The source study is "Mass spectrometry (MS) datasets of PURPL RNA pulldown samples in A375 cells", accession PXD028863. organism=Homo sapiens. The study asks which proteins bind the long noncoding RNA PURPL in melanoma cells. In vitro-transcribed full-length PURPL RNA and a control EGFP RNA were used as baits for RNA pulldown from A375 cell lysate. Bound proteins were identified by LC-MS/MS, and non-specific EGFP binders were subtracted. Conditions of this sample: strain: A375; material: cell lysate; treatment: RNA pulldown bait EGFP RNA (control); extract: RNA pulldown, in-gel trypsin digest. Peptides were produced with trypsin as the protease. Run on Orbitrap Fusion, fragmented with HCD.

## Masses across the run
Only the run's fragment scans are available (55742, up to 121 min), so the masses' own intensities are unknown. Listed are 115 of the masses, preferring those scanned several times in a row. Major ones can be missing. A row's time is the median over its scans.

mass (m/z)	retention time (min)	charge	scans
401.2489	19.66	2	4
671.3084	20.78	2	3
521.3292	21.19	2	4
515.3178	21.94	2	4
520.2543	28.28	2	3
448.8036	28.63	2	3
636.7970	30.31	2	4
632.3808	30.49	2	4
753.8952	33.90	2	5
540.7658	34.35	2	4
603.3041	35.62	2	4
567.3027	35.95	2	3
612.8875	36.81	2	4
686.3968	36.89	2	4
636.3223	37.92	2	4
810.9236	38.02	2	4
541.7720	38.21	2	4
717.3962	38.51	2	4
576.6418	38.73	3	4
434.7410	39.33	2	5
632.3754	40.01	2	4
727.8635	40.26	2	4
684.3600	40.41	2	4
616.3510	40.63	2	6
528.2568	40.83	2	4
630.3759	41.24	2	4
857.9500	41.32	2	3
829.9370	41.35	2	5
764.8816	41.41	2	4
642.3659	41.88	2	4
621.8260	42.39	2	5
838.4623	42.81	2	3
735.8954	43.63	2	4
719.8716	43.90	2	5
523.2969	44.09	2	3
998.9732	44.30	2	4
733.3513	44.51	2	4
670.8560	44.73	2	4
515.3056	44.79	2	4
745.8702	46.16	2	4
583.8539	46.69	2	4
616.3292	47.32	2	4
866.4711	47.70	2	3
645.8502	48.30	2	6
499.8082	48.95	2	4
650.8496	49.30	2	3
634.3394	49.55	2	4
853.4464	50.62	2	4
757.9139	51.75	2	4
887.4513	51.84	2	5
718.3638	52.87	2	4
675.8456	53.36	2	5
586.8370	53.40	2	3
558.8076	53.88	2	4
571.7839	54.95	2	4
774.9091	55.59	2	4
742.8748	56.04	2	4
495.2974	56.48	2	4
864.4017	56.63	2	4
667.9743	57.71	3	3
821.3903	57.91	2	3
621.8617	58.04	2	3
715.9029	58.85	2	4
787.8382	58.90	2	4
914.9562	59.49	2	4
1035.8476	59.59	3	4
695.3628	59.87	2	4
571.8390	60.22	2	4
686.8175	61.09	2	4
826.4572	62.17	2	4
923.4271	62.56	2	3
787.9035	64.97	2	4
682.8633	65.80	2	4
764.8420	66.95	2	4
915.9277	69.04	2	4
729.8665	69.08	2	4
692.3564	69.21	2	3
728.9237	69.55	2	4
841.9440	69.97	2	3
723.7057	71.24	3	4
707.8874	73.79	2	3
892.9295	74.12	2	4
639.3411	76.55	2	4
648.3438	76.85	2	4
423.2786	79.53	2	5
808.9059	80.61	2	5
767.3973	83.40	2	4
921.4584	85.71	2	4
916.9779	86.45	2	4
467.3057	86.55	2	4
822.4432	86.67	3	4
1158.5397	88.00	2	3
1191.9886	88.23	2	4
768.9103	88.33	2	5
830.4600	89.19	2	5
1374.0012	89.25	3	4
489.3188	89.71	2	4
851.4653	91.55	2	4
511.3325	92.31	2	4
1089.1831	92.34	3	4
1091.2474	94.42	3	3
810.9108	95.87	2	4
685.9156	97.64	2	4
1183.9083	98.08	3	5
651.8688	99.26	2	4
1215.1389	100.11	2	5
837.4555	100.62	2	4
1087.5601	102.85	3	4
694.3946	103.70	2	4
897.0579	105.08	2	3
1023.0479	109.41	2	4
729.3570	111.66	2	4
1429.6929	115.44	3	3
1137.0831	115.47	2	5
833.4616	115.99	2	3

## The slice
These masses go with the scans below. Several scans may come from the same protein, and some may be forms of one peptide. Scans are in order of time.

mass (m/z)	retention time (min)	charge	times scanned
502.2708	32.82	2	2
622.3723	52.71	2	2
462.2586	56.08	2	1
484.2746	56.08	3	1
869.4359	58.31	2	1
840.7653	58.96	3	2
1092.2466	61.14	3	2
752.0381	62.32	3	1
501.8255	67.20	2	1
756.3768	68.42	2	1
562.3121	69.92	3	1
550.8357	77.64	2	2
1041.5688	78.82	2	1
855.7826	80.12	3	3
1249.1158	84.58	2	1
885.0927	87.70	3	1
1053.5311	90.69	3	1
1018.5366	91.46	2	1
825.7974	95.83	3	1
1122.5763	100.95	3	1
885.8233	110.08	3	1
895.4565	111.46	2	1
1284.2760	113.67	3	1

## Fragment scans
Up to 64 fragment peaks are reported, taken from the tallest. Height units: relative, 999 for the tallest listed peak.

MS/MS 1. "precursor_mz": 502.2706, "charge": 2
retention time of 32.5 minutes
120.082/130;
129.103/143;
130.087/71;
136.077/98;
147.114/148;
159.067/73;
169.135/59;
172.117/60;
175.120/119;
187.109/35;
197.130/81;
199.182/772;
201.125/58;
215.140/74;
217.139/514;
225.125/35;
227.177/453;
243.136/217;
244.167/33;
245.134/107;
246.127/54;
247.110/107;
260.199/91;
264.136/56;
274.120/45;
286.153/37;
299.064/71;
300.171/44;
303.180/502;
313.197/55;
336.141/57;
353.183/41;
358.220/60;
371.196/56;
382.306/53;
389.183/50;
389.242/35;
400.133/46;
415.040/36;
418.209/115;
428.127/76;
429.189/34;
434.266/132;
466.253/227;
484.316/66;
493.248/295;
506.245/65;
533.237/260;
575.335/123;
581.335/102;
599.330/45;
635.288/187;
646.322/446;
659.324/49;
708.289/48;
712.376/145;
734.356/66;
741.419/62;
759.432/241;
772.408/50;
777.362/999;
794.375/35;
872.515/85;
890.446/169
Ion assignments: 777.362 y6; 199.182 a2; 217.139 LM-CO internal; 303.180 y2; 227.177 b2; 646.322 y5; 533.237 y4; 890.446 y7; 175.120 y1; 418.209 y3; 245.134 LM internal; 358.220 b3; 389.183 y6++; 286.153 y2-NH3
Match: LLMLDDQR (near certain, 99%)

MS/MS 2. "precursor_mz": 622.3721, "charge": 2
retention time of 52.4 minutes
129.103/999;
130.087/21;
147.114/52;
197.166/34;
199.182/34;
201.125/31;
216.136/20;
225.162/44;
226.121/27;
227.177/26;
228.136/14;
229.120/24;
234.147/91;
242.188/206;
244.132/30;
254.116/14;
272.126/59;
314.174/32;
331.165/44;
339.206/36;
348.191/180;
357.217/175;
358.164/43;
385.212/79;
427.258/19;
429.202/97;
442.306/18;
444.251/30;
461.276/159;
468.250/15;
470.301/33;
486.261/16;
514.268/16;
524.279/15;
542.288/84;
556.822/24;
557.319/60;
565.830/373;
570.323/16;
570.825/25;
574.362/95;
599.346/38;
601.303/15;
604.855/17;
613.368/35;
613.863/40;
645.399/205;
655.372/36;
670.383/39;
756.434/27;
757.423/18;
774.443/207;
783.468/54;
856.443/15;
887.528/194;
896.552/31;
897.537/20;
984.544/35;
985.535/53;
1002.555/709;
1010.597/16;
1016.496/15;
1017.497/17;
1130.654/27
Ion assignments: 129.103 y1-H2O; 1002.555 y9; 565.830 y10++; 774.443 y7; 242.188 b2; 645.399 y6; 887.528 y8; 348.191 y3; 357.217 b3; 461.276 y4; 429.202 DLEA internal; 574.362 y5; 234.147 y2; 557.319 y10-NH3++; 783.468 b7; 985.535 y9-NH3; 147.114 y1; 331.165 y3-NH3; 225.162 b2-NH3; 358.164 DLE internal; 613.863 parent-NH3++; 670.383 b6; 599.346 b5; 339.206 b3-H2O; 984.544 y9-H2O; 613.368 parent-H2O++; 199.182 LL-CO internal; 470.301 b4; 314.174 LEA internal; 896.552 b8; 201.125 DL-CO internal; 244.132 KD internal; 444.251 y4-NH3; 1130.654 y10; 756.434 y7-H2O; 227.177 LL internal; 229.120 DL internal; 556.822 y10-H2O++; 130.087 y1-NH3; 216.136 y2-H2O; 427.258 LEAL internal; 442.306 a4; 757.423 y7-NH3; 1010.597 b9; 486.261 KDLE internal; 228.136 LN internal
Match: LKDLEALLNSK (near certain, 99%)

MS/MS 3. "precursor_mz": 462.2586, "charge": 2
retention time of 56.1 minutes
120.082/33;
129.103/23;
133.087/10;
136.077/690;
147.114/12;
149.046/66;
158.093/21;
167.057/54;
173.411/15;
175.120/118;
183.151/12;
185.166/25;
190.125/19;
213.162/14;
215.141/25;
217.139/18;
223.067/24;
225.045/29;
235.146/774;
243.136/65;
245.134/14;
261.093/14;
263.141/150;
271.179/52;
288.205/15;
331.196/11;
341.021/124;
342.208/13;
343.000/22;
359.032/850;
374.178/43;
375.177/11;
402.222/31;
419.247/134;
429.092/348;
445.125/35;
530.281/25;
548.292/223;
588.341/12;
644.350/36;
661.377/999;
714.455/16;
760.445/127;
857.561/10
Ion assignments: 661.377 y5; 235.146 a2; 136.077 Imm-Y; 263.141 b2; 419.247 y3; 175.120 y1; 243.136 EL internal; 271.179 y2-NH3; 374.178 b3-H2O; 644.350 y5-NH3; 402.222 y3-NH3; 215.141 EL-CO internal; 158.093 y1-NH3; 288.205 y2; 245.134 b2-H2O
Match: VYELMLR (toss-up, 45%); or VYLEMLR (toss-up, 45%)

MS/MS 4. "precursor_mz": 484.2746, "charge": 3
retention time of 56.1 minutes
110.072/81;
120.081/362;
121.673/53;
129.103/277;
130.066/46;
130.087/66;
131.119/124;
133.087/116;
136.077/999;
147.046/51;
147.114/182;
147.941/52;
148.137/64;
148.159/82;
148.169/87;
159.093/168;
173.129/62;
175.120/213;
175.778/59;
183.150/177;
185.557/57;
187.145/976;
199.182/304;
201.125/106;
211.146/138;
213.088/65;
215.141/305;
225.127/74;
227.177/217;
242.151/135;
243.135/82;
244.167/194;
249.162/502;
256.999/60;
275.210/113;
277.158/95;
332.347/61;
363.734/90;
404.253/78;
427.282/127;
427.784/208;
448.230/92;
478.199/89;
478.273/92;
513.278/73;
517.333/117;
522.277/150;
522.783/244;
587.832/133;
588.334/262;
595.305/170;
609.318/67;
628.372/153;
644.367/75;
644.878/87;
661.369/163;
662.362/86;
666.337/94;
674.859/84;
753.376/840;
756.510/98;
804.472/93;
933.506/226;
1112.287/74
Ion assignments: 136.077 Imm-Y; 249.162 a2; 129.103 y1-H2O; 522.783 y8-NH3++; 933.506 y7; 147.114 y1; 159.093 Imm-W; 522.277 y8-H2O++; 587.832 y9++; 517.333 y4; 275.210 y2; 277.158 b2; 804.472 y6; 478.273 parent-H2O+++; 404.253 y3; 644.367 y10++; 130.087 y1-NH3
Match: YLLQETWLEKK (near certain, 99%)

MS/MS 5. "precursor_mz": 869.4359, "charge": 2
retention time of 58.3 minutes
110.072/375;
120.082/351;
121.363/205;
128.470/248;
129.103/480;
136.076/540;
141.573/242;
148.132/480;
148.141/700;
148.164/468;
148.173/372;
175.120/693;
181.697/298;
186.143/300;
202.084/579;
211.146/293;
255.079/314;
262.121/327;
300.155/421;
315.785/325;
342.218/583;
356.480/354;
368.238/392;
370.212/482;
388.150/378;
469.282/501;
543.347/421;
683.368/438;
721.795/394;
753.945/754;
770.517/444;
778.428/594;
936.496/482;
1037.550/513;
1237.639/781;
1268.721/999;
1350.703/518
Ion assignments: 1237.639 y12; 175.120 y1; 778.428 y7; 202.084 b2; 1350.703 y13; 1037.550 y10; 936.496 y9; 388.150 b4; 120.082 Imm-F
Match: NSGELEATSAFLASGQR (very likely, 90%)

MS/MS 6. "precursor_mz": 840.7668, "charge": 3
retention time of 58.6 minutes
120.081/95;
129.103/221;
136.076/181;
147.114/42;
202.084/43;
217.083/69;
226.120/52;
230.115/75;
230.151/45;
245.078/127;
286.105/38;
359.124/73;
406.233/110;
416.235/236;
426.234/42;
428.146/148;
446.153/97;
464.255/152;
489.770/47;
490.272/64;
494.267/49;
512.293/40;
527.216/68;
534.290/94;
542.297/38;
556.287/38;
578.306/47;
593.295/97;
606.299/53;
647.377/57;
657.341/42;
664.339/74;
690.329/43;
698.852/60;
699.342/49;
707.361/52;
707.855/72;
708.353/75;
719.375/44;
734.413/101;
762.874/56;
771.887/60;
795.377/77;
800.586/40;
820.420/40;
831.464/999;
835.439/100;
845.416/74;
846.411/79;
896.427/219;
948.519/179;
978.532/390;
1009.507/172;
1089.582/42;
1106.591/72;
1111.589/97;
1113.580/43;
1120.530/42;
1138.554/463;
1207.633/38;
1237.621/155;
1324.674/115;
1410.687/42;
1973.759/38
Ion assignments: 831.464 y8; 978.532 y9; 416.235 y8++; 129.103 y1-H2O; 136.076 Imm-Y; 948.519 b9; 406.233 y4; 734.413 y7; 835.439 b8; 1111.589 b10; 120.081 Imm-F; 534.290 y5; 230.115 TQ internal; 708.353 b13++ isotope; 845.416 b15++; 1106.591 y10; 707.855 b13++; 217.083 DT internal; 698.852 b13-H2O++; 771.887 b14++; 647.377 y6; 762.874 b14-H2O++; 226.120 PQ internal; 699.342 b13-NH3++; 489.770 y9++; 230.151 b2; 426.234 PSLQ internal; 147.114 y1; 512.293 b5; 1207.633 y11
Match: KTPQGPPEIYSDTQFPSLQSTAK (near certain, 99%)

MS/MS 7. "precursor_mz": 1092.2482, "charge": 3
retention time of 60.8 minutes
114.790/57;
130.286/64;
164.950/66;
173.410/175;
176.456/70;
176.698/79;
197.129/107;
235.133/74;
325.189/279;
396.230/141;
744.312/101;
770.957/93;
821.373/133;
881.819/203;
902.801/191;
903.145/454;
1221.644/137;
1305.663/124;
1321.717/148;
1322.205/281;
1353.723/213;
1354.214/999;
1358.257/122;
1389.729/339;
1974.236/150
Ion assignments: none
Match: none found

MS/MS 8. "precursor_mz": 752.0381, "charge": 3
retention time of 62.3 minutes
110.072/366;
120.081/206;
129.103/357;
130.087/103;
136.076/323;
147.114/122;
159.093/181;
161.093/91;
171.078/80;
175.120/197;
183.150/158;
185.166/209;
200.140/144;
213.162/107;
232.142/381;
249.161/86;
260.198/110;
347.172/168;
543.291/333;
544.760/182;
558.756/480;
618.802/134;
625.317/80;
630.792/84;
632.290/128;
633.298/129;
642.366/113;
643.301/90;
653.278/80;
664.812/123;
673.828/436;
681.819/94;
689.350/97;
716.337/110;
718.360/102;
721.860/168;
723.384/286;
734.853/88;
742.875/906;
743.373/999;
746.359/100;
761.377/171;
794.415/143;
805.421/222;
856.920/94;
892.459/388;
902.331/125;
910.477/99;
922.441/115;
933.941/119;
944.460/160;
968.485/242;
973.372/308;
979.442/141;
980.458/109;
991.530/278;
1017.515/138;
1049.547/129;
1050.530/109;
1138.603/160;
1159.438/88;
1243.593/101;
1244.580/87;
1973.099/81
Ion assignments: 558.756 b10++; 892.459 y8; 232.142 y2; 110.072 Imm-H; 543.291 y5; 136.076 Imm-Y; 991.530 y9; 805.421 y7; 120.081 Imm-F; 175.120 y1; 347.172 y3; 1138.603 y10; 979.442 b9; 632.290 b11++; 933.941 y16++; 642.366 y6; 716.337 b13-H2O++; 746.359 parent-NH3+++; 681.819 b12++; 161.093 a2; 171.078 b2-H2O
Match: TSAKEEDAFHFVSYVPVN(+0.98)GR (near certain, 99%)

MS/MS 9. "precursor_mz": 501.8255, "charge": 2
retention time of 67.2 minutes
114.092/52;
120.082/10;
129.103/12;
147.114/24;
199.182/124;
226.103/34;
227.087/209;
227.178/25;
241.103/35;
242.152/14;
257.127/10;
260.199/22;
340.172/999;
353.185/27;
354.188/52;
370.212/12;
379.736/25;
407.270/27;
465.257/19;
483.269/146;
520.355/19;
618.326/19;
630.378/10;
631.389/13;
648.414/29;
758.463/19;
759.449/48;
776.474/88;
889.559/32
Ion assignments: 199.182 a2; 776.474 y6; 759.449 y6-NH3; 889.559 y7; 648.414 y5; 407.270 y3; 227.178 b2; 147.114 y1; 260.199 y2; 520.355 y4; 631.389 y5-NH3; 129.103 y1-H2O; 370.212 LQQ internal; 120.082 Imm-F
Match: LLQQLFLK (near certain, 99%)

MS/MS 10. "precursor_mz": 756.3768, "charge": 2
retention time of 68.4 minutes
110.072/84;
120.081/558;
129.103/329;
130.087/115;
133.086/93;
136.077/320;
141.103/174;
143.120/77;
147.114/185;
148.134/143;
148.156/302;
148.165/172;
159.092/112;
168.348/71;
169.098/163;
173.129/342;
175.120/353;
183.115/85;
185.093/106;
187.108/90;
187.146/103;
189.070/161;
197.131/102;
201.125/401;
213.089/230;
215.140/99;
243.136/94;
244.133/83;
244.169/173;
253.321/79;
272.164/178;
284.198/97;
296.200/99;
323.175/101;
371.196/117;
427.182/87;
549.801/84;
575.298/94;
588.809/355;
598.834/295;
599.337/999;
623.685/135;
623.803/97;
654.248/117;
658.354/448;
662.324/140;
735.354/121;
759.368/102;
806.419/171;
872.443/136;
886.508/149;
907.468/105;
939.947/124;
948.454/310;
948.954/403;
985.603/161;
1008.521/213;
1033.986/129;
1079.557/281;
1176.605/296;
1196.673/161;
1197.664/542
Ion assignments: 120.081 Imm-F; 588.809 y10++; 175.120 y1; 1176.605 y10; 1079.557 y9; 1008.521 y8; 806.419 y6; 189.070 b2; 371.196 PATT internal; 907.468 y7
Match: MGFPATTFQDIQR (near certain, 99%)

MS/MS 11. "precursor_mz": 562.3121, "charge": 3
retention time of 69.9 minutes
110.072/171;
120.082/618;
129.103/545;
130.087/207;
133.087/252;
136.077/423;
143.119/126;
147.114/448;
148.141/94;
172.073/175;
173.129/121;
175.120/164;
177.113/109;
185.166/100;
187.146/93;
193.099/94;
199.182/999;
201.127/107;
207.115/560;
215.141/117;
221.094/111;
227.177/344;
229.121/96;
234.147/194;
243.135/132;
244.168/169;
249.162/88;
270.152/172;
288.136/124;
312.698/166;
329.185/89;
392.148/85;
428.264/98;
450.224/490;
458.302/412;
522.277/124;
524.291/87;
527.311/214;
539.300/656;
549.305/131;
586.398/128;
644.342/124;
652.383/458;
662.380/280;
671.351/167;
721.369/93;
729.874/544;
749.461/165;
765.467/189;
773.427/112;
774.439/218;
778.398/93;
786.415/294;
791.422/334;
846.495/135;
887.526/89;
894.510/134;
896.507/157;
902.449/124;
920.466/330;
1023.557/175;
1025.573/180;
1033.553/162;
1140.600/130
Ion assignments: 199.182 a2; 129.103 y1-H2O; 729.874 y13++; 147.114 y1; 227.177 b2; 786.415 y14++; 130.087 y1-NH3; 244.168 y2; 671.351 b6; 721.369 b13++
Match: LLEDSLTELRAAEPK (very likely, 90%)

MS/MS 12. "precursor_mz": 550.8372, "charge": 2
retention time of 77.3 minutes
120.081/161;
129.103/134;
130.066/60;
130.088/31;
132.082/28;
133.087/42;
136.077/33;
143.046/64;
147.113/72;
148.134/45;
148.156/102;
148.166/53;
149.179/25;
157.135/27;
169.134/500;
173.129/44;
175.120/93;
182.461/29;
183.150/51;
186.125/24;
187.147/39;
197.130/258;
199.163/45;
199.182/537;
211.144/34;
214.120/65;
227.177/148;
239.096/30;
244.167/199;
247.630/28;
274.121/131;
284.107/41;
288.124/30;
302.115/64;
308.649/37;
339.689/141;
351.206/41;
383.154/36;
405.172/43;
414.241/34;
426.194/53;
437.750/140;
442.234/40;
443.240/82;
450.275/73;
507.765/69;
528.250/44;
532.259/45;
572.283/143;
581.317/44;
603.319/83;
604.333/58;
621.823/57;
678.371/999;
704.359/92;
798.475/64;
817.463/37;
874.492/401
Ion assignments: 678.371 y6; 199.182 a2; 169.134 PV-CO internal; 874.492 y8; 197.130 PV internal; 120.081 Imm-F; 227.177 b2; 339.689 y6++; 437.750 y8++; 129.103 y1-H2O; 450.275 y4; 147.113 y1; 183.150 IP-CO internal; 581.317 y5; 351.206 y3; 211.144 IP internal; 130.088 y1-NH3
Match: LIPVPMVGFK (near certain, 99%)

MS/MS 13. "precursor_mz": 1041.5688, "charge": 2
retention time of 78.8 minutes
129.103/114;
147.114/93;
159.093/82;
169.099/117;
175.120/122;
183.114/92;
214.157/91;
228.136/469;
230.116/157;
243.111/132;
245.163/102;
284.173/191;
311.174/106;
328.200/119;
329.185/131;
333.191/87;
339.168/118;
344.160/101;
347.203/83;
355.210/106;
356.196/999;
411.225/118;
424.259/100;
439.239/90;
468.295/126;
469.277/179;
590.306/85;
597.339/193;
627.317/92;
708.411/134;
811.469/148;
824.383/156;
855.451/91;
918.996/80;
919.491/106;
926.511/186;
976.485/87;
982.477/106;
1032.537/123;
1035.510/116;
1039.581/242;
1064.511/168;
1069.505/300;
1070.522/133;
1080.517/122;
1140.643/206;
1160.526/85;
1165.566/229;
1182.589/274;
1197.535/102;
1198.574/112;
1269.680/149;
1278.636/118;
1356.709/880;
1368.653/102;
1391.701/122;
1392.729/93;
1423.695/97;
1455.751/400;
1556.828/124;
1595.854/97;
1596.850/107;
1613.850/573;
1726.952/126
Ion assignments: 356.196 b5; 1613.850 y13; 228.136 b3; 1455.751 y11; 926.511 y7; 469.277 b6; 1269.680 y10; 329.185 AGLS internal; 1726.952 y14; 1032.537 parent-H2O++; 175.120 y1; 328.200 a5; 1596.850 y13-H2O isotope; 919.491 y16-NH3++; 1595.854 y13-H2O; 855.451 y14-NH3++; 159.093 Imm-W; 918.996 y16-H2O++
Match: AGVAGLSAWTLQ(+0.98)PQWIQVR (toss-up, 55%); or something unlisted (toss-up, 45%)

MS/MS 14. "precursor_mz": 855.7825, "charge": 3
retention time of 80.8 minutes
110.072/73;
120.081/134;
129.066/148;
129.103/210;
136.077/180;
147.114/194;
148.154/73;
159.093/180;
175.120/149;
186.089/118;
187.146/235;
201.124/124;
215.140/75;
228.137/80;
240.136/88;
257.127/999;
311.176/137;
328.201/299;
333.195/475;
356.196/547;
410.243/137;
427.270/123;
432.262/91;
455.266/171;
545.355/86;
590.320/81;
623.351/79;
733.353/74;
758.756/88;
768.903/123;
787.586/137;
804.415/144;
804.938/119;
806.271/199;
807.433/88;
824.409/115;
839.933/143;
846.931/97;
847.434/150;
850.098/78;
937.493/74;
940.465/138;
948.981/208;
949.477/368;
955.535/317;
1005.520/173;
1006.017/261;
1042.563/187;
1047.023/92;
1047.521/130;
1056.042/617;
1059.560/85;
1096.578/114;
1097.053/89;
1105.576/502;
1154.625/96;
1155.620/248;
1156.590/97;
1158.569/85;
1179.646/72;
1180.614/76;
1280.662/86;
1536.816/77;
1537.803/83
Ion assignments: 257.127 b3; 1056.042 y20++; 356.196 b4; 1105.576 y21++; 333.195 y2; 949.477 y18++ isotope; 955.535 y8; 328.201 a4; 1006.017 y19++ isotope; 187.146 TI-CO internal; 129.103 y1-H2O; 948.981 y18++; 147.114 y1; 1042.563 y9; 159.093 Imm-W; 1005.520 y19++; 455.266 b5; 129.066 b2; 804.415 y16++; 839.933 y17++; 940.465 y18-NH3++; 1047.521 y20-NH3++; 201.124 VT internal; 427.270 a5; 768.903 y15++; 186.089 GQ internal; 1096.578 y21-H2O++; 1047.023 y20-H2O++; 432.262 y3; 1097.053 y21-NH3++; 545.355 y4; 1280.662 y11; 590.320 y10++; 228.137 QV internal; 850.098 parent-NH3+++; 1536.816 y15; 215.140 TI internal; 110.072 Imm-H; 1179.646 y10
Match: AGQVVTIW(+31.99)AAGAGATHSPPTDLVWK (very likely, 90%)

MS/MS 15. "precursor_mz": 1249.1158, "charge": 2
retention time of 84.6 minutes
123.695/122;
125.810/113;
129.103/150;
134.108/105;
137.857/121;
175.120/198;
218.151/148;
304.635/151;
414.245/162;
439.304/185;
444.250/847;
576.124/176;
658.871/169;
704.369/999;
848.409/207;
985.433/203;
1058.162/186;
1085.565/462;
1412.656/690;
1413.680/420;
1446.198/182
Ion assignments: 704.369 y6; 444.250 y4; 1412.656 b12; 1085.565 y10; 129.103 y1-H2O; 218.151 y2
Match: RGPFELEAFYSDPQGVPYPEAK (toss-up, 60%); or something unlisted (toss-up, 40%)

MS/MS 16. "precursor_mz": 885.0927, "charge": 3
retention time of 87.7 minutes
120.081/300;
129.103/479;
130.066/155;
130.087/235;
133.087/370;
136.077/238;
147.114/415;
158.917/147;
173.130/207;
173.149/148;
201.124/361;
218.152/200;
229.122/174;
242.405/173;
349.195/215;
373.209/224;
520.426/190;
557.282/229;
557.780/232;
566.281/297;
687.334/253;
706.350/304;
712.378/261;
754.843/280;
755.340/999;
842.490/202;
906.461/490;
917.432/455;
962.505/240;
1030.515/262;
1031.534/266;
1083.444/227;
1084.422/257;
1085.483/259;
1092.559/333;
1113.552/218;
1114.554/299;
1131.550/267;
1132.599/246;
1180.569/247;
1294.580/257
Ion assignments: 906.461 y8; 129.103 y1-H2O; 917.432 b8; 147.114 y1; 201.124 y2-NH3; 706.350 y6; 120.081 b2-H2O++; 1114.554 b10-NH3; 566.281 b10++; 1131.550 b10; 1030.515 b9; 1294.580 y12; 687.334 b6; 130.087 y1-NH3; 557.780 b10-NH3++; 557.282 b10-H2O++; 1113.552 b10-H2O; 349.195 y3; 218.152 y2
Match: KQEDSVTELTVEDSGESLEDLMAK (very likely, 90%)

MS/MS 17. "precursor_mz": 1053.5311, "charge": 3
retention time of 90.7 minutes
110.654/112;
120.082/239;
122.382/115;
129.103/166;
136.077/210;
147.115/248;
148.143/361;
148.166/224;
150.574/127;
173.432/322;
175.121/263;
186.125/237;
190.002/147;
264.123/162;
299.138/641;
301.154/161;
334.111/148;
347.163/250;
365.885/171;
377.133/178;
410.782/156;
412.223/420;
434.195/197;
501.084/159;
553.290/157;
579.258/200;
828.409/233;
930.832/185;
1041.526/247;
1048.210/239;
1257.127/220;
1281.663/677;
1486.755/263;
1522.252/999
Ion assignments: none
Match: no reliable match

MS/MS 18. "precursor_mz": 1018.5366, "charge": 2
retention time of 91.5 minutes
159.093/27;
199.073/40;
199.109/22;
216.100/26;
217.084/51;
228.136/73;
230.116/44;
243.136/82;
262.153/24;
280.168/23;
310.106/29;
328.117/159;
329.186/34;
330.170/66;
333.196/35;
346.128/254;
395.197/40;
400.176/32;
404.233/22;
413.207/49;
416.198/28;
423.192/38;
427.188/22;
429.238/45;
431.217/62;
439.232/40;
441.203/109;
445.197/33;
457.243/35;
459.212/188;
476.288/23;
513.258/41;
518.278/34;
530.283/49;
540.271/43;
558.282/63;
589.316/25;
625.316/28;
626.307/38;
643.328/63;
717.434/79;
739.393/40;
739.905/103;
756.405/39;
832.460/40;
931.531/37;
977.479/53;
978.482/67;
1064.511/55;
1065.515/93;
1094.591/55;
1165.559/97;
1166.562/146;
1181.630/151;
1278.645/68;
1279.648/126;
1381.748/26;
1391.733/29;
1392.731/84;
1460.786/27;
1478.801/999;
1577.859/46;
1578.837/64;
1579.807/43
Ion assignments: 1478.801 y12; 459.212 b4; 441.203 b4-H2O; 739.905 y12++; 330.170 b3; 558.282 b5; 431.217 a4; 1577.859 y13; 540.271 b5-H2O; 1460.786 y12-H2O
Match: TVEEVYVEM(+15.99)LKPRDGVR (toss-up, 60%); or something unlisted (toss-up, 40%)
Likely co-fragmented peptide: INTQWLLTSGTTEANAWK (2+), giving 228.136 b2; 329.186 b3; 333.196 y2; 404.233 y3; 457.243 b4; 518.278 y4; 589.316 y5; 643.328 b5; 977.479 y9; 1064.511 y10; 1165.559 y11; 1278.645 y12; 1391.733 y13

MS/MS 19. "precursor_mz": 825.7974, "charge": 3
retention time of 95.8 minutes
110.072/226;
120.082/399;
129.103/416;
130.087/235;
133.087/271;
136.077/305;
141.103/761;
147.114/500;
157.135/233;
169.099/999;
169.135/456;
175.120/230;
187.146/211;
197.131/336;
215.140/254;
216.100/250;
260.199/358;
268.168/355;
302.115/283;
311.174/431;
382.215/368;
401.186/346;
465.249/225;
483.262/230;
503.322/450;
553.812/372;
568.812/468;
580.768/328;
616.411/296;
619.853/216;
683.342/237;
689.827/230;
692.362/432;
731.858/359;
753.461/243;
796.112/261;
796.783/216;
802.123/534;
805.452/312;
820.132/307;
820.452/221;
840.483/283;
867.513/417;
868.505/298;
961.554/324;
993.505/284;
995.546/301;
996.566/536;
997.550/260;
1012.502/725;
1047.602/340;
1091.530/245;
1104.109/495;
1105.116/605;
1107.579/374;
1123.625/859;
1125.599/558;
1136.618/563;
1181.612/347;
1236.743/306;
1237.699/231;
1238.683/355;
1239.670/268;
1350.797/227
Ion assignments: 169.099 b2; 141.103 a2; 1012.502 b10; 1125.599 b11; 996.566 y9; 147.114 y1; 169.135 PV-CO internal; 503.322 y5; 311.174 PVN internal; 867.513 y8; 129.103 y1-H2O; 1107.579 b11-H2O; 553.812 y10-H2O++; 382.215 b4; 260.199 y2; 268.168 b3; 1238.683 b12; 1047.602 y19++; 197.131 PV internal; 961.554 y17++; 820.132 parent-NH3+++; 616.411 y6; 840.483 y15++; 215.140 y4-NH3++; 216.100 NT internal; 753.461 y7; 683.342 b7; 130.087 y1-NH3; 1237.699 y11; 483.262 b5; 1350.797 y12; 110.072 Imm-H; 465.249 b5-H2O
Match: APVNTAELTDLLIQQ(+0.98)NHIGSVIK (toss-up, 45%); or APVNTAELTDLLIQQN(+0.98)HIGSVIK (toss-up, 40%); or APVNTAELTDLLIQQNHIGSVIK isolated at M+1 (long shot, 5%)

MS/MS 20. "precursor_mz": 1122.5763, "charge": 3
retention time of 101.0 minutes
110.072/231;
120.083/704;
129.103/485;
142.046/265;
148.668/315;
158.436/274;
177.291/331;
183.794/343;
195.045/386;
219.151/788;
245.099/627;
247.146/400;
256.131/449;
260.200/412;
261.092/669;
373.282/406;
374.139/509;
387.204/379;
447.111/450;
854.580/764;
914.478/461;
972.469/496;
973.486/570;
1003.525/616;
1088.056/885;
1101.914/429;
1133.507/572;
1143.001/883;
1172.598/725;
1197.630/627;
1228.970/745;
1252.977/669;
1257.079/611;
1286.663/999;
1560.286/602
Ion assignments: 1143.001 b20++; 219.151 a2; 854.580 y8; 120.083 Imm-F; 1197.630 y21++; 1560.286 y28++; 972.469 b9; 129.103 y1-H2O; 260.200 y2; 373.282 y3; 247.146 b2; 387.204 b4-H2O; 110.072 Imm-H
Match: FVSAIEGMHPN(+0.98)QEDHETFVDINPLTGIILK (long shot, 35%); or FVSAIEGMHPNQ(+0.98)EDHETFVDINPLTGIILK (long shot, 15%); or FVSAIEGMHPNQEDHETFVDIN(+0.98)PLTGIILK (long shot, 5%); or something unlisted (toss-up, 45%)

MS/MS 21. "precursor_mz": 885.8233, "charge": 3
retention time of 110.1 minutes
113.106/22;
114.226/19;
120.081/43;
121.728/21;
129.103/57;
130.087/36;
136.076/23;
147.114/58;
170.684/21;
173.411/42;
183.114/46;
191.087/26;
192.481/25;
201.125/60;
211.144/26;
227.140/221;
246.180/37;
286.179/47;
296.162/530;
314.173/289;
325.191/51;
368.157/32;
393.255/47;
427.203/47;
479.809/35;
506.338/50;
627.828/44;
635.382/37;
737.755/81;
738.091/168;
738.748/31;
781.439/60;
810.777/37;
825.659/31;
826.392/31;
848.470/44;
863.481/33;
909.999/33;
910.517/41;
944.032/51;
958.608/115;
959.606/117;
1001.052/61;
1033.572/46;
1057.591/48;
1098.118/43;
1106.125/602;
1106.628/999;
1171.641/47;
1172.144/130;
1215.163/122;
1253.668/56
Ion assignments: 1106.628 y19++ isotope; 1106.125 y19++; 296.162 b3-H2O; 314.173 b3; 227.140 b2; 1215.163 y21++; 959.606 y8 isotope; 958.608 y8; 1001.052 y17++; 201.125 LS internal; 147.114 y1; 129.103 y1-H2O; 944.032 y16++; 325.191 PLN internal; 506.338 y4; 1057.591 y18++; 393.255 y3; 286.179 a3; 427.203 b4-H2O; 1171.641 y20++; 183.114 LS-H2O internal; 120.081 Imm-F; 246.180 y2; 635.382 y5; 130.087 y1-NH3; 479.809 y8++; 211.144 PL internal
Match: (+42.01)-ALSMPLNGLKEEDKEPLIELFVK (near certain, 99%)

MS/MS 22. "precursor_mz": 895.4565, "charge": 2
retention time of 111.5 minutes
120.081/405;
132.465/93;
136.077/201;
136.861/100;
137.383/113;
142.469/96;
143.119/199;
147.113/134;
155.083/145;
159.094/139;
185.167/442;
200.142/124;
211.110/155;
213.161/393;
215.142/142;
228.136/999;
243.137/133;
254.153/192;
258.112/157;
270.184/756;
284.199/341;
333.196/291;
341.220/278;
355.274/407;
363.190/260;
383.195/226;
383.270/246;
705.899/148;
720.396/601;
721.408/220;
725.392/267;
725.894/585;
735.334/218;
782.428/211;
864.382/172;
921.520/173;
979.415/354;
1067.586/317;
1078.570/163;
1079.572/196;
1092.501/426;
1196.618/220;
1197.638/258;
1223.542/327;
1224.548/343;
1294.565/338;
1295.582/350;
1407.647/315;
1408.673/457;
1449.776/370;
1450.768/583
Ion assignments: 270.184 b3; 185.167 a2; 1092.501 y9; 355.274 a4; 213.161 b2; 979.415 y8; 1224.548 y10 isotope; 284.199 LGI internal; 1294.565 y11; 1223.542 y10; 1407.647 y12; 333.196 y2; 383.270 b4; 735.334 y6; 864.382 y7; 159.094 Imm-W; 147.113 y1
Match: VLGILAMIDEGETDWK (very likely, 90%)

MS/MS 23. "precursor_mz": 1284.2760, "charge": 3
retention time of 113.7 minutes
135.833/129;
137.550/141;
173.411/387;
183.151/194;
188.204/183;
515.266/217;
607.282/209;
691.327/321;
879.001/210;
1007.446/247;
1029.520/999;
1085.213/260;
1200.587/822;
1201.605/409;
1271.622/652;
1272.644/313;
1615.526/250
Ion assignments: 1029.520 y8; 1200.587 y10; 1271.622 y11; 691.327 y5; 1007.446 b9; 515.266 y8++
Match: SMMQSLSQNPDLAAQMM(+15.99)LNNPLFAGNPQLQEQMR isolated at M+1 (long shot, 15%); or SMMQSLSQNPDLAAQM(+15.99)MLNNPLFAGNPQLQEQMR isolated at M+1 (long shot, 15%); or SMMQSLSQNPDLAAQM(+15.99)MLN(+0.98)NPLFAGNPQLQEQMR (long shot, 10%); or SMMQSLSQNPDLAAQM(+15.99)MLNN(+0.98)PLFAGNPQLQEQMR (long shot, 10%); or something unlisted (toss-up, 50%)

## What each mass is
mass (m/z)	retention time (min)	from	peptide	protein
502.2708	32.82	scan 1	LLMLDDQR	GBA1
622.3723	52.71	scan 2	LKDLEALLNSK	LMNA
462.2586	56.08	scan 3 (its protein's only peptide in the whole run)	VYELMLR (only a guess)	SNX13, if the peptide is right (rests on one peptide)
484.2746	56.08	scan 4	YLLQETWLEKK	ERO1A
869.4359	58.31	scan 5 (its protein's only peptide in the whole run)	NSGELEATSAFLASGQR	TERF2IP (rests on one peptide)
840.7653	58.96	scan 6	KTPQGPPEIYSDTQFPSLQSTAK	CDV3
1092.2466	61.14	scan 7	unknown	-
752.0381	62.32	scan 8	TSAKEEDAFHFVSYVPVN(+0.98)GR	UCHL5
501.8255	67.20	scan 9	LLQQLFLK	BCCIP
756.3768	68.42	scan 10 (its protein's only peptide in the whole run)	MGFPATTFQDIQR	COG4 (rests on one peptide)
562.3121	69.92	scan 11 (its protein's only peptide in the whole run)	LLEDSLTELRAAEPK	CATSPER1 (rests on one peptide)
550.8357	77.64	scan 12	LIPVPMVGFK	NUP54
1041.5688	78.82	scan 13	AGVAGLSAWTLQ(+0.98)PQWIQVR (uncertain)	ATP5F1C, if the peptide is right
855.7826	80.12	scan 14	AGQVVTIW(+31.99)AAGAGATHSPPTDLVWK	LMNA
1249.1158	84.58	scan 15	RGPFELEAFYSDPQGVPYPEAK (uncertain)	HSPH1, if the peptide is right
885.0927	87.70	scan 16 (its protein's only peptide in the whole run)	KQEDSVTELTVEDSGESLEDLMAK	UBA5 (rests on one peptide)
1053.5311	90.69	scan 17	unknown	-
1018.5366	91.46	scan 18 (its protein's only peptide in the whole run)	TVEEVYVEM(+15.99)LKPRDGVR (uncertain)	DLG5, if the peptide is right (rests on one peptide)
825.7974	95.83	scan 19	APVNTAELTDLLIQQ(+0.98)NHIGSVIK (modification uncertain)	BCCIP
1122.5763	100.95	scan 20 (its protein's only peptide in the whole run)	FVSAIEGMHPN(+0.98)QEDHETFVDINPLTGIILK (only a guess)	SCARB2, if the peptide is right (rests on one peptide)
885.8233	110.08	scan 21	(+42.01)-ALSMPLNGLKEEDKEPLIELFVK	CLIC4
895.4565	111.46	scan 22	VLGILAMIDEGETDWK	PPA1
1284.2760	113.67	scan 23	SMMQSLSQNPDLAAQMM(+15.99)LNNPLFAGNPQLQEQMR isolated at M+1 (only a guess)	UBQLN1, if the peptide is right

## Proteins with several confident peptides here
- Scans 2 and 14: 2 peptides of Prelamin-A/C (LMNA, P02545). These scans cover residues 134-144 and 491-515 of its 664 residues.
- Scans 9 and 19: 2 peptides of BRCA2 and CDKN1A-interacting protein (BCCIP, Q9P287). These scans cover residues 77-107 of its 314 residues.